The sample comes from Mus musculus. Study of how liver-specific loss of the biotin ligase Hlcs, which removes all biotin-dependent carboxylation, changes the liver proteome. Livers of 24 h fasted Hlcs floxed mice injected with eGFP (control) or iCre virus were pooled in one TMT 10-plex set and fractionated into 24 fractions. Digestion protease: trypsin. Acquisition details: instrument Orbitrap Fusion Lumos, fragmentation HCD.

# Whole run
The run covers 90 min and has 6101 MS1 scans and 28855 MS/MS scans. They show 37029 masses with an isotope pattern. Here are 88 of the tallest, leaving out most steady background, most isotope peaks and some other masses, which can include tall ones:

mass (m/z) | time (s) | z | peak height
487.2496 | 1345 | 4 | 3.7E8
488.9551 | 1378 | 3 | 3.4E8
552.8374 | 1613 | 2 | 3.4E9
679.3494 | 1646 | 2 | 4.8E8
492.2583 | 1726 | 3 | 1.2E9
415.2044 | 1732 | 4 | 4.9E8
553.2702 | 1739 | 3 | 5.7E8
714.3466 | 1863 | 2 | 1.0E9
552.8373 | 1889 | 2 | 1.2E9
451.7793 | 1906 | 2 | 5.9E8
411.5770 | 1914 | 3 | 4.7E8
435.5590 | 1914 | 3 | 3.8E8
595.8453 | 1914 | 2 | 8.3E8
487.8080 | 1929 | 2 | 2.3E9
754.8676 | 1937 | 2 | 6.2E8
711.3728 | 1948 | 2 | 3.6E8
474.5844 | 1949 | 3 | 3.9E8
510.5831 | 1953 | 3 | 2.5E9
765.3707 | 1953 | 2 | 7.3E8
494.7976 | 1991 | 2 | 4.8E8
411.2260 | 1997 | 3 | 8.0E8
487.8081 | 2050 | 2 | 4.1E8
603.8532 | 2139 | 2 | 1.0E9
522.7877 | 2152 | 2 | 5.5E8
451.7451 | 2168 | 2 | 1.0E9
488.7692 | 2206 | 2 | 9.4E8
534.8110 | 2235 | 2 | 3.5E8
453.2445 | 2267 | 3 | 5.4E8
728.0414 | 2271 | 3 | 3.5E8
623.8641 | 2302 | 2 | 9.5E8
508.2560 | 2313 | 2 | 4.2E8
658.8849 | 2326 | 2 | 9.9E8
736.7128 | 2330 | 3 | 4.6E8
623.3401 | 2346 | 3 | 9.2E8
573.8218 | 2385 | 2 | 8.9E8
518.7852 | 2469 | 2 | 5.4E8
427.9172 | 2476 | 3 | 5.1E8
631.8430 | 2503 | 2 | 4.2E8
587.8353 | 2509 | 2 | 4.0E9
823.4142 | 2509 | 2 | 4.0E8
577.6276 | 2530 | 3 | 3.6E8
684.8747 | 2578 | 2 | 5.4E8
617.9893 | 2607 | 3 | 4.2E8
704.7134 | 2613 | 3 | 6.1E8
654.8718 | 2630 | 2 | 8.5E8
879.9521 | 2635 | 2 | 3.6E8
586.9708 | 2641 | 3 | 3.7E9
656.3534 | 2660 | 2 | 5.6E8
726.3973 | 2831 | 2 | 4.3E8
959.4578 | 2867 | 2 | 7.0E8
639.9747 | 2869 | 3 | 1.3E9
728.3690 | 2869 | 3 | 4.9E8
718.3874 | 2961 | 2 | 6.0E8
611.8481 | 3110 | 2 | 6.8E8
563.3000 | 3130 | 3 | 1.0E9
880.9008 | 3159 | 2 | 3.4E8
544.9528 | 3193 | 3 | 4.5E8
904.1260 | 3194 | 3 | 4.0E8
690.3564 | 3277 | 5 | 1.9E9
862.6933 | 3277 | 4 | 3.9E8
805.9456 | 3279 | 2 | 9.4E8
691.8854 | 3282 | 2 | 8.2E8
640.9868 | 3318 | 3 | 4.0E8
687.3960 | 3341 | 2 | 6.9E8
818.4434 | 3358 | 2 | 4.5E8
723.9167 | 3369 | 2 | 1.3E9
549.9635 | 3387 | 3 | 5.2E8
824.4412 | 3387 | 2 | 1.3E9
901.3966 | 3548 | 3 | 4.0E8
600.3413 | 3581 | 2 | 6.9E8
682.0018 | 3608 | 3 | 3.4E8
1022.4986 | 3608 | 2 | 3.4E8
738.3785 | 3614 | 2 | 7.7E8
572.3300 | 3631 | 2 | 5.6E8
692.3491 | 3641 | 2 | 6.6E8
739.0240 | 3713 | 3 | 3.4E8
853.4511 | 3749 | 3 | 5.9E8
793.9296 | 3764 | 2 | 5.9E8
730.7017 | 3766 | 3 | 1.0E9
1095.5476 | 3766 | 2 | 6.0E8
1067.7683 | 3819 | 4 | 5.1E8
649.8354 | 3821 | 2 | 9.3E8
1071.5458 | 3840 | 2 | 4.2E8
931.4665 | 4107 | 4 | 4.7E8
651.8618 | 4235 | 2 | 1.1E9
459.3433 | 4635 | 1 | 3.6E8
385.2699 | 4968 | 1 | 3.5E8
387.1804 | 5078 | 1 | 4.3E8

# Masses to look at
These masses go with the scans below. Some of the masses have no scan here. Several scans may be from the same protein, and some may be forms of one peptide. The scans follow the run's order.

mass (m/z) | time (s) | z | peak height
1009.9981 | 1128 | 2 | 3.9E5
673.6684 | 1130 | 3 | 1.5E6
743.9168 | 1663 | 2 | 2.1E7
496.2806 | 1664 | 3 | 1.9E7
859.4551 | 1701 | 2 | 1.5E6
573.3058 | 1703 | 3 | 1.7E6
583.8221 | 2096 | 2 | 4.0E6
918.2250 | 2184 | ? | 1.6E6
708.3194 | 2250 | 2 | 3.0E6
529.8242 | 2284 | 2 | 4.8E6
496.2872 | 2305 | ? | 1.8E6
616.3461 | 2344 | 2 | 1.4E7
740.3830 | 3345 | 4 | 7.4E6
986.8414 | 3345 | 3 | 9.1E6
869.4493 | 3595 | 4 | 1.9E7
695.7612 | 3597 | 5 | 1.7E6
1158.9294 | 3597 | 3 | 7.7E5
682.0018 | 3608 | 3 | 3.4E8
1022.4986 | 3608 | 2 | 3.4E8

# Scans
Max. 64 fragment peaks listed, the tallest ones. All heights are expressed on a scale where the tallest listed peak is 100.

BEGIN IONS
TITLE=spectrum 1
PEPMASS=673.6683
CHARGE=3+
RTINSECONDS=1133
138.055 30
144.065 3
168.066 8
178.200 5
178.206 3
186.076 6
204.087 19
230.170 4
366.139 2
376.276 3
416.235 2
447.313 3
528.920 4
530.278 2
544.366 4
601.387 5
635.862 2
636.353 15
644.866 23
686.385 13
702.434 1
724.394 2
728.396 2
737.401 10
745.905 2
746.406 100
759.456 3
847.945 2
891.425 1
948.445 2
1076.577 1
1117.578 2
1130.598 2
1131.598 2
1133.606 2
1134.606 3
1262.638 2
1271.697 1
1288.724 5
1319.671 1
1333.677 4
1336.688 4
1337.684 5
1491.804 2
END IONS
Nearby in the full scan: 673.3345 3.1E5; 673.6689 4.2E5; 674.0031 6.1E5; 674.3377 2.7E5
Top hit: [TMT6plex]-GEN[Glycan:HexNAc2Hex2]GTGPAK[TMT6plex] - 90%
Protein: NHL repeat-containing protein 3 (Nhlrc3, Q8CCH2)
Explained peaks:
746.406,Y1^2+
138.055,ox HexNAc fragment
644.866,Y0^2+
204.087,ox HexNAc
168.066,ox HexNAc-2H2O
186.076,ox HexNAc-H2O
601.387,y4
1288.724,Y0
230.170,whole tag
544.366,y3
376.276,y1
144.065,ox HexNAc fragment
759.456,y6
447.313,y2
847.945,Y2^2+
1491.804,Y1
366.139,ox HexHexNAc
416.235,b2
530.278,b3
702.434,y5

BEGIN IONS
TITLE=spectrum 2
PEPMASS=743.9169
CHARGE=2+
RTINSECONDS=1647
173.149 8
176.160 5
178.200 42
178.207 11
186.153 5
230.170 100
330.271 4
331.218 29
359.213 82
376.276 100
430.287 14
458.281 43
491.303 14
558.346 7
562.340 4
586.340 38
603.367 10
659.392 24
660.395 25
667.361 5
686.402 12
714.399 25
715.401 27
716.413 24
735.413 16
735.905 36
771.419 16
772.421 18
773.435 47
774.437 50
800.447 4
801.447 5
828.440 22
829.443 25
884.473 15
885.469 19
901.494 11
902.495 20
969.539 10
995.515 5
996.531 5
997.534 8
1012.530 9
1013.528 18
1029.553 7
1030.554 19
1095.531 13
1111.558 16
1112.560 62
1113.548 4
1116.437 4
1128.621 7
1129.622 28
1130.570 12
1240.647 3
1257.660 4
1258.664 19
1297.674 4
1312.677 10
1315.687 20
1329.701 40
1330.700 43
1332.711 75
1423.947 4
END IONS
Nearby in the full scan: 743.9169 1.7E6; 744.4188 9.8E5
Top hit: [TMT6plex]-EVQQGGPADK[TMT6plex] - 99%
Protein: Na(+)/H(+) exchange regulatory cofactor NHE-RF3 (Pdzk1, Q9JIL4)
Explained peaks:
230.170,whole tag
376.276,y1
359.213,b1
773.435,y6
458.281,b2
586.340,b3
331.218,a1
714.399,b4
716.413,y5
659.392,y4
828.440,b6
771.419,b5
1111.558,b9
884.473,y7-NH3
491.303,y2
430.287,a2
686.402,a4
901.494,y7
1012.530,y8-NH3
1128.621,y9
558.346,a3
1029.553,y8
996.531,b8
562.340,y3
800.447,a6

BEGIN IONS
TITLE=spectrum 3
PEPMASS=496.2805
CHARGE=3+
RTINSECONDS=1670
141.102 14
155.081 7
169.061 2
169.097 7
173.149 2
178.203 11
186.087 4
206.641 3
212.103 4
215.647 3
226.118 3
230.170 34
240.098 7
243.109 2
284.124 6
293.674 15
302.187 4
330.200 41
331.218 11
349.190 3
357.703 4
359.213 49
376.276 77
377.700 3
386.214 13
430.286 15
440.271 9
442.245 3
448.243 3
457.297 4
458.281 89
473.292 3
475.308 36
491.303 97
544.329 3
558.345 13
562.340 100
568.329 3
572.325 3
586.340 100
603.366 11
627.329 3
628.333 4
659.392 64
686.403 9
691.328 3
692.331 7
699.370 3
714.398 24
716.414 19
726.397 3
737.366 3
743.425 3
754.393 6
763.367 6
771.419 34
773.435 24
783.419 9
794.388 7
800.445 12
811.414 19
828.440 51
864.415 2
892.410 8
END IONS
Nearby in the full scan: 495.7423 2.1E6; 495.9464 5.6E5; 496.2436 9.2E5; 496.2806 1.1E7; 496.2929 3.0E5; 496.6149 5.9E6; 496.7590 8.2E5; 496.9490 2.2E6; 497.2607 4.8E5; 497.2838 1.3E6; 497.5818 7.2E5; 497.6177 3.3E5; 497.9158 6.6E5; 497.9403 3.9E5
Same neutral mass as scan 2, at another charge and at about the same time. The peaks in common include that scan's b5, b6, y1, y2, y3, y4, y5 and y6.
Top hit: [TMT6plex]-EVQQGGPADK[TMT6plex] - 99%
Protein: Na(+)/H(+) exchange regulatory cofactor NHE-RF3 (Pdzk1, Q9JIL4)
Explained peaks:
562.340,y3
586.340,b3
491.303,y2
458.281,b2
376.276,y1
659.392,y4
828.440,b6
359.213,b1
330.200,y4^2+
230.170,whole tag
771.419,b5
714.398,b4
773.435,y6
811.414,b6-NH3
716.414,y5
430.286,a2
141.102,int. PA-CO
558.345,a3
800.445,a6
331.218,a1
686.403,a4
440.271,b2-H2O
169.097,int. PA
155.081,int. GP
284.124,int. PAD
754.393,b5-NH3
186.087,int. QG
212.103,int. GGP
442.245,y7-H2O^2+
568.329,b3-H2O
743.425,a5
544.329,y3-H2O
226.118,int. GPA
473.292,y2-H2O
243.109,int. QGG

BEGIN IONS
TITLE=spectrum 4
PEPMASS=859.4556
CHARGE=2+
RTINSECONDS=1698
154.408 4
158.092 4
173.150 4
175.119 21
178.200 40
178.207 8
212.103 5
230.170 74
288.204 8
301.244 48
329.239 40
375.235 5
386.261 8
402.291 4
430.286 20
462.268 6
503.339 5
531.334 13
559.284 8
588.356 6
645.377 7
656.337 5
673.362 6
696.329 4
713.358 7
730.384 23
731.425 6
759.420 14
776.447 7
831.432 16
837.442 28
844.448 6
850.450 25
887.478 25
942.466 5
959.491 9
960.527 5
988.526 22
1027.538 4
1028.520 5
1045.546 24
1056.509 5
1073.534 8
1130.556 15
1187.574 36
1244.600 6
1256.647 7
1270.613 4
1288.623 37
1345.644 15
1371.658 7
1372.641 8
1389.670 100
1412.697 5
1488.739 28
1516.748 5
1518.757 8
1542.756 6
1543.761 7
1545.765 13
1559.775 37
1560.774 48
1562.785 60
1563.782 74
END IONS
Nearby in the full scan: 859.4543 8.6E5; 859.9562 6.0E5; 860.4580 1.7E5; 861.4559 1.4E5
Top hit: [TMT6plex]-VTTGGNQTGPNSSIR - 99%
Protein: Mitochondrial antiviral-signaling protein (Mavs, Q8VCF0)
Explained peaks:
1389.670,y14
230.170,whole tag
301.244,a1
329.239,b1
1288.623,y13
1187.574,y12
887.478,b7
850.450,precursor-H2O^2+
1045.546,b9
730.384,y7
988.526,b8
175.119,y1
430.286,b2
831.432,y8
1130.556,y11
759.420,b6
531.334,b3
959.491,y9
288.204,y2
559.284,y5-NH3
1372.641,y14-NH3
1073.534,y10
645.377,b5
713.358,y7-NH3
1256.647,b11
1371.658,y14-H2O
673.362,y6
588.356,b4
462.268,y4
731.425,a6
1028.520,b9-NH3
1412.697,b13-H2O
1056.509,y10-NH3
960.527,a8
656.337,y6-NH3
375.235,y3
503.339,a3
212.103,int. PN
942.466,y9-NH3
1027.538,b9-H2O
402.291,a2
1270.613,y13-H2O
158.092,y1-NH3

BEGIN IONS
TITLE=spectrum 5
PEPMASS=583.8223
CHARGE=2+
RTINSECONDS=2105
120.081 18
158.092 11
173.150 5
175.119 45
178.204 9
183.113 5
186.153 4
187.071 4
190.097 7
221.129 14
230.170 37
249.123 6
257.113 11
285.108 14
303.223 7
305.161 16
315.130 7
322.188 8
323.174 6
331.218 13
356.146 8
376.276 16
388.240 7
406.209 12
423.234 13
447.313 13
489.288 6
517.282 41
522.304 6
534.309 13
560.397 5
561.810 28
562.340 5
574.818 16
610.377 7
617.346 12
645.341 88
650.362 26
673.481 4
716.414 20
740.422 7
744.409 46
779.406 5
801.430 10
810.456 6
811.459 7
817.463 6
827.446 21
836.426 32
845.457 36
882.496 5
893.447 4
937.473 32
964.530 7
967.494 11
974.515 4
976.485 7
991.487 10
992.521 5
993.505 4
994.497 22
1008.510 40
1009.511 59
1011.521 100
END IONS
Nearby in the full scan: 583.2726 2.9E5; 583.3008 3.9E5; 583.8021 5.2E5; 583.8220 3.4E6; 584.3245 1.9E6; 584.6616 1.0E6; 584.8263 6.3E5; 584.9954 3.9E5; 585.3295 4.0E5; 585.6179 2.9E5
Top hit: [TMT6plex]-TGEQVTFR - 99%
Protein: Complement factor H (Cfh, P06909)
Explained peaks:
645.341,b4
744.409,b5
175.119,y1
517.282,b3
230.170,whole tag
845.457,b6
836.426,y7
650.362,y5
827.446,b6-H2O
716.414,a5
120.081,imm F
305.161,y2-NH3
574.818,precursor-H2O^2+
221.129,int. TF-CO
423.234,y3
331.218,b1
617.346,a4
406.209,y3-NH3
158.092,y1-NH3
322.188,y2
964.530,a7
388.240,b2
303.223,a1
315.130,int. GEQ
489.288,a3
522.304,y4
249.123,int. TF
817.463,a6
992.521,b7
779.406,y6
187.071,int. GE
974.515,b7-H2O

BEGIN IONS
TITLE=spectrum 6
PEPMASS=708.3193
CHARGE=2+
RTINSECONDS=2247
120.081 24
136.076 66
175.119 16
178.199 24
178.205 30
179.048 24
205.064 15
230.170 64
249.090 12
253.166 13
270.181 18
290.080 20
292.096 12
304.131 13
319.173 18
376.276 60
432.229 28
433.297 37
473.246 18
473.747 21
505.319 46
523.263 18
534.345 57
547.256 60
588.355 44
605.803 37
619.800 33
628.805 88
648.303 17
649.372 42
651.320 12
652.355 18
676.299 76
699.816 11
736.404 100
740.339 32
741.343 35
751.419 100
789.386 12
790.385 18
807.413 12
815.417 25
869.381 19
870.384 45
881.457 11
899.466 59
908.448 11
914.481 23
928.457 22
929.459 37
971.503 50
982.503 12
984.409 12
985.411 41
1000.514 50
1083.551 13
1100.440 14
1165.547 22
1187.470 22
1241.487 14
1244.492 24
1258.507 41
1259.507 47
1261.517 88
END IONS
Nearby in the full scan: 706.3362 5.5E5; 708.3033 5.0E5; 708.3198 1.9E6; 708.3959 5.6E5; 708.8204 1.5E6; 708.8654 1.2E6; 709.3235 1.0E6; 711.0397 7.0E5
Top hit: [TMT6plex]-SDDEIRYEC[Carbamidomethyl] - 99%
Protein: Complement factor H (Cfh, P06909)
Explained peaks:
676.299,b4
136.076,imm Y
230.170,whole tag
547.256,b3
740.339,y5
432.229,b2
179.048,y1
928.457,b6-NH3
290.080,y2-H2O
869.381,y6
473.246,b6^2+
648.303,a4
789.386,b5
984.409,y7

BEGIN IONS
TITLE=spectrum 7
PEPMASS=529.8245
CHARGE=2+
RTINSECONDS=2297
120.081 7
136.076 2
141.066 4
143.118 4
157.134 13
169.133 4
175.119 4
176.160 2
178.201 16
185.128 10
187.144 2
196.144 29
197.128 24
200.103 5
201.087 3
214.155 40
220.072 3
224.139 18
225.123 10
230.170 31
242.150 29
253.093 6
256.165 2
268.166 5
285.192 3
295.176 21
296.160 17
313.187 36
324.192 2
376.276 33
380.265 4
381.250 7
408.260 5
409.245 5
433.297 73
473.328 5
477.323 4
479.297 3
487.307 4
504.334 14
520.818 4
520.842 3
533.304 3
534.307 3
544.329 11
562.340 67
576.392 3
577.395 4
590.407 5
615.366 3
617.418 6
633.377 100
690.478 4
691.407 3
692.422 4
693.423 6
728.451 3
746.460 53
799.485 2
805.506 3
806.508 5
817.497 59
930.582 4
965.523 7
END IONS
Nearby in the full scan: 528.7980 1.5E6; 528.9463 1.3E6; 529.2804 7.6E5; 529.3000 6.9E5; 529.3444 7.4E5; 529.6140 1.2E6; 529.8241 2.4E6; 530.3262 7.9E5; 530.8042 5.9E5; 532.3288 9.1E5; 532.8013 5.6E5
Top hit: LQALQEK[TMT6plex] - 80% / LQALEQK[TMT6plex] - 10%
Protein: Protein SREK1IP1 (Srek1ip1, Q4V9W2), if the peptide is right
Explained peaks (top candidate):
633.377,y3
817.497,y5
746.460,y4
214.155,a2
313.187,b3
376.276,y1
230.170,whole tag
242.150,b2
295.176,b3-H2O
224.139,b2-H2O
296.160,b3-NH3
157.134,int. AL-CO
225.123,b2-NH3
185.128,int. AL
408.260,b4-H2O
200.103,int. QA
520.818,precursor-H2O^2+
487.307,y2-H2O
728.451,y4-H2O
285.192,a3
615.366,y3-H2O
799.485,y5-H2O

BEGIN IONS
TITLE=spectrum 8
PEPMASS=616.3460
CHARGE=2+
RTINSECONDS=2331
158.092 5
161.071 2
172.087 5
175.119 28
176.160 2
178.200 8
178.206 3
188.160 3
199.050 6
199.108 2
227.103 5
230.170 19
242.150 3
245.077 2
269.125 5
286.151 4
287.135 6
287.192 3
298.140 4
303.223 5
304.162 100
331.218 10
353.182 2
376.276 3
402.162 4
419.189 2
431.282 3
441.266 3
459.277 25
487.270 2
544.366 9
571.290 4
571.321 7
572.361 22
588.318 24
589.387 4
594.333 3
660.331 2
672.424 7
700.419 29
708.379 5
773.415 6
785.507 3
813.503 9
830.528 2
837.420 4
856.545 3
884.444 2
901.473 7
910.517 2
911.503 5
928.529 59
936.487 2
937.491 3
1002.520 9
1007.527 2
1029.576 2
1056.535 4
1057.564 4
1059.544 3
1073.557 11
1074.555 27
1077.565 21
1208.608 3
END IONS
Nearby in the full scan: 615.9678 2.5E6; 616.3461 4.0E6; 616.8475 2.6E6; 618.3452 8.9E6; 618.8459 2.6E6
Top hit: [TMT6plex]-TQLQLDER - 99%
Protein: Tricarboxylate transport protein, mitochondrial (Slc25a1, Q8JZU2)
Explained peaks:
304.162,y2
928.529,b6
700.419,b4
175.119,y1
459.277,b2
572.361,b3
230.170,whole tag
331.218,b1
813.503,b5
544.366,a3
901.473,y7
672.424,a4
773.415,y6
287.135,y2-NH3
158.092,y1-NH3
911.503,b6-NH3
303.223,a1
286.151,y2-H2O
1057.564,b7
402.162,y3-NH3
242.150,int. QL
431.282,a2
785.507,a5
441.266,b2-H2O
419.189,y3
660.331,y5
884.444,y7-NH3
245.077,int. DE
910.517,b6-H2O
1029.576,a7

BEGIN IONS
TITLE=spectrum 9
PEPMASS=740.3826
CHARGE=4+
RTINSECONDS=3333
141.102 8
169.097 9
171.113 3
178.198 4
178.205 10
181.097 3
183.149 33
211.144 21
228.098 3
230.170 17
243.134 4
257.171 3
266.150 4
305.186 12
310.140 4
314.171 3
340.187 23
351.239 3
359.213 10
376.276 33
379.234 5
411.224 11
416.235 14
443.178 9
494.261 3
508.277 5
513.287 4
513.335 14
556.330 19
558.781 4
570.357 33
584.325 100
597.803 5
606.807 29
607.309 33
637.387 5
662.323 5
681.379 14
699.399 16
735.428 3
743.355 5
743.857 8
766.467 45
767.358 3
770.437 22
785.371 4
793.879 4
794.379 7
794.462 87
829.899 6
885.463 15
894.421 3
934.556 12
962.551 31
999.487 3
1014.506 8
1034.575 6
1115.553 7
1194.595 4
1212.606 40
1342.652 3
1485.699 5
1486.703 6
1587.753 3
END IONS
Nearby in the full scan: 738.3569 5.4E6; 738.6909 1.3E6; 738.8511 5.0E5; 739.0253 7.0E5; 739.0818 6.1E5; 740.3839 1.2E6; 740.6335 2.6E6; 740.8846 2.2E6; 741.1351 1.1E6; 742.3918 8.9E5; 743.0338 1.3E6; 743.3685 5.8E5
Top hit: [TMT6plex]-EGPAPIPAPLEATGSEPTEDAEGHK[TMT6plex] - 99%
Protein: Na(+)/H(+) exchange regulatory cofactor NHE-RF3 (Pdzk1, Q9JIL4)
Explained peaks:
584.325,b4
794.462,b6
766.467,a6
1212.606,y9
570.357,y3
183.149,int. PI-CO
376.276,y1
607.309,y9^2+ 13C
962.551,b8
606.807,y9^2+
340.187,int. PLE
770.437,y5
211.144,int. PI
556.330,a4
230.170,whole tag
699.399,y4
885.463,y6
681.379,b5
416.235,b2
513.335,y2
934.556,a8
411.224,int. APLE
359.213,b1
169.097,int. PA
443.178,int. PTED
743.857,y12^2+ 13C
1014.506,y7
141.102,int. PA-CO
1115.553,y8
794.379,y13^2+ 13C
1486.703,y12 13C
662.323,y10-H2O^2+
379.234,int. PAPI
743.355,y12^2+
1485.699,y12
508.277,int. PAPLE
597.803,y9-H2O^2+
793.879,y13^2+
785.371,y13-NH3^2+
266.150,int. PAP
513.287,b3
1194.595,y9-H2O
243.134,int. LE
314.171,int. LEA
257.171,y2^2+

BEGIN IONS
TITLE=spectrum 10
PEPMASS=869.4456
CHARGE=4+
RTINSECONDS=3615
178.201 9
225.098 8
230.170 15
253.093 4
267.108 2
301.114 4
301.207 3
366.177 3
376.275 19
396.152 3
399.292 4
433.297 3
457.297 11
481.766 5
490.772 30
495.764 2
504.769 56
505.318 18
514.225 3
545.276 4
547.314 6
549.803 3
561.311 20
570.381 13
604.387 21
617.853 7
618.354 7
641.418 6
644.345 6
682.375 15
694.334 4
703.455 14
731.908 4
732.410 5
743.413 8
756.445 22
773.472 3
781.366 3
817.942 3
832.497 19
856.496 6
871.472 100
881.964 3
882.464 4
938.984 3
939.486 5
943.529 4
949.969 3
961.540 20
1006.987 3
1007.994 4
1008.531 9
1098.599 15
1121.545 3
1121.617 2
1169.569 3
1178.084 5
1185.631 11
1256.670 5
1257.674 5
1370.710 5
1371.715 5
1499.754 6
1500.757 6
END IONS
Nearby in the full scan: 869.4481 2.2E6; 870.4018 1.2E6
Top hit: [TMT6plex]-AGVLADDHLIEVNGENVENASHEEVVEK[TMT6plex] - 99%
Protein: Na(+)/H(+) exchange regulatory cofactor NHE-RF3 (Pdzk1, Q9JIL4)
Explained peaks:
871.472,b7
504.769,b8^2+
756.445,b6
604.387,y3
961.540,y6
561.311,b9^2+
376.275,y1
832.497,y5
505.318,y2
682.375,b11^2+
1098.599,y7
230.170,whole tag
703.455,y4
570.381,b4
1185.631,y8
457.297,b3
1008.531,b8
225.098,int. SH
618.354,b10^2+ 13C
617.853,b10^2+
641.418,b5
1500.757,y11 13C
1499.754,y11
939.486,b16^2+ 13C
1371.715,y10 13C
1370.710,y10
1257.674,y9 13C
732.410,b12^2+ 13C
1256.670,y9
731.908,b12^2+
943.529,y6-H2O
301.114,int. NGE
882.464,b15^2+ 13C
253.093,int. DH
549.803,y7^2+
301.207,b1
949.969,y15^2+
396.152,int. HEE
938.984,b16^2+
881.964,b15^2+
366.177,int. DHL
1006.987,y16^2+
1121.617,b9
495.764,b8-H2O^2+
267.108,int. HE

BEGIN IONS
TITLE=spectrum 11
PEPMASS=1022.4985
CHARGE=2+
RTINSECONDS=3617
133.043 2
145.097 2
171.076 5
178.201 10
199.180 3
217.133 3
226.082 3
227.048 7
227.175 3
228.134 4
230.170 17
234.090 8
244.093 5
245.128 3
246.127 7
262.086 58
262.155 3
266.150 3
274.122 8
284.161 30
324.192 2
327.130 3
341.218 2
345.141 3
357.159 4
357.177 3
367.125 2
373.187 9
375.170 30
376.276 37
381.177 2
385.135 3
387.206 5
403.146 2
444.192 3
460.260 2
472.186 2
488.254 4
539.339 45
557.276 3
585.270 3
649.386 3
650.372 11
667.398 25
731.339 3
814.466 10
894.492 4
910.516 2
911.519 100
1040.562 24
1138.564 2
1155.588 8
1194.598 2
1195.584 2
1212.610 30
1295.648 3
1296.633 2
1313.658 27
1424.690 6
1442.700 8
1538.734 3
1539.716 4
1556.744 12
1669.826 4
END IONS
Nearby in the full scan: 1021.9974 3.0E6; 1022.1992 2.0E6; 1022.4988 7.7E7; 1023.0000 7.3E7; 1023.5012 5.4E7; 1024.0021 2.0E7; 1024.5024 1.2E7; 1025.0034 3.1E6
Top hit: TC[Carbamidomethyl]LLNETGDEPFQYK[TMT6plex] - 99%
Protein: Glutamine synthetase (Glul, P15105)
Explained peaks:
911.519,y5
262.086,b2
539.339,y2
376.276,y1
375.170,b3
1212.610,y8
1313.658,y9
667.398,y3
1040.562,y6
230.170,whole tag
1556.744,y11
650.372,y3-NH3
814.466,y4
373.187,int. PFQ
1442.700,y10
1155.588,y7
274.122,int. C[Carbamidomethyl]L
234.090,a2
246.127,int. C[Carbamidomethyl]L-CO
1424.690,y10-H2O
387.206,int. C[Carbamidomethyl]LL
244.093,int. NE
1669.826,y12
894.492,y5-NH3
488.254,b4
228.134,int. LN
357.159,b3-H2O
1539.716,y11-NH3
585.270,b5-NH3
1295.648,y9-H2O
199.180,int. LL-CO
345.141,int. NET
217.133,int. PF-CO
245.128,int. PF
357.177,int. LNE
731.339,b6
227.175,int. LL
327.130,int. NET-H2O
226.082,int. NE-H2O
649.386,y3-H2O
1538.734,y11-H2O
403.146,int. ETGD
1194.598,y8-H2O
133.043,imm C(cam)
1195.584,y8-NH3
341.218,int. LLN
1138.564,y7-NH3
1296.633,y9-NH3
460.260,a4

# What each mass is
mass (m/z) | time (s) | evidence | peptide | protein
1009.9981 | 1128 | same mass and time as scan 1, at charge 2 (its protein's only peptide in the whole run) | [TMT6plex]-GEN[Glycan:HexNAc2Hex2]GTGPAK[TMT6plex] | Nhlrc3 (rests on one peptide)
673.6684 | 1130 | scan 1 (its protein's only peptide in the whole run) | [TMT6plex]-GEN[Glycan:HexNAc2Hex2]GTGPAK[TMT6plex] | Nhlrc3 (rests on one peptide)
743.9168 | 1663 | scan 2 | [TMT6plex]-EVQQGGPADK[TMT6plex] | Pdzk1
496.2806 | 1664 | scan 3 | [TMT6plex]-EVQQGGPADK[TMT6plex] | Pdzk1
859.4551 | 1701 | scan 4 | [TMT6plex]-VTTGGNQTGPNSSIR | Mavs
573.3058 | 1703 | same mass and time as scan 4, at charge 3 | [TMT6plex]-VTTGGNQTGPNSSIR | Mavs
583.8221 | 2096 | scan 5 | [TMT6plex]-TGEQVTFR | Cfh
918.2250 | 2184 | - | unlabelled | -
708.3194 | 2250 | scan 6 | [TMT6plex]-SDDEIRYEC[Carbamidomethyl] | Cfh
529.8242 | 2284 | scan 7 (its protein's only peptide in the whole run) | LQALQEK[TMT6plex] (uncertain) | Srek1ip1, if the peptide is right (rests on one peptide)
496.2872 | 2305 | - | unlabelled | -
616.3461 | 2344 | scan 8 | [TMT6plex]-TQLQLDER | Slc25a1
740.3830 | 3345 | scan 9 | [TMT6plex]-EGPAPIPAPLEATGSEPTEDAEGHK[TMT6plex] | Pdzk1
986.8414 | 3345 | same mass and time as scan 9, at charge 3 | [TMT6plex]-EGPAPIPAPLEATGSEPTEDAEGHK[TMT6plex] | Pdzk1
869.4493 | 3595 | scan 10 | [TMT6plex]-AGVLADDHLIEVNGENVENASHEEVVEK[TMT6plex] | Pdzk1
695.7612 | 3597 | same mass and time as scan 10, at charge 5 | [TMT6plex]-AGVLADDHLIEVNGENVENASHEEVVEK[TMT6plex] | Pdzk1
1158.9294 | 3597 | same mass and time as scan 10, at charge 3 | [TMT6plex]-AGVLADDHLIEVNGENVENASHEEVVEK[TMT6plex] | Pdzk1
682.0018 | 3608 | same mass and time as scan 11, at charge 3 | TC[Carbamidomethyl]LLNETGDEPFQYK[TMT6plex] | Glul
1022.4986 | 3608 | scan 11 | TC[Carbamidomethyl]LLNETGDEPFQYK[TMT6plex] | Glul

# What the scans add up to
- Scans 2, 3, 9 and 10: 3 peptides of Na(+)/H(+) exchange regulatory cofactor NHE-RF3 (Pdzk1, Q9JIL4). These scans cover residues 172-199, 351-375 and 405-414 of its 519 residues.
- Scans 5 and 6: 2 peptides of Complement factor H (Cfh, P06909). These scans cover residues 286-294 and 1015-1022 of its 1234 residues.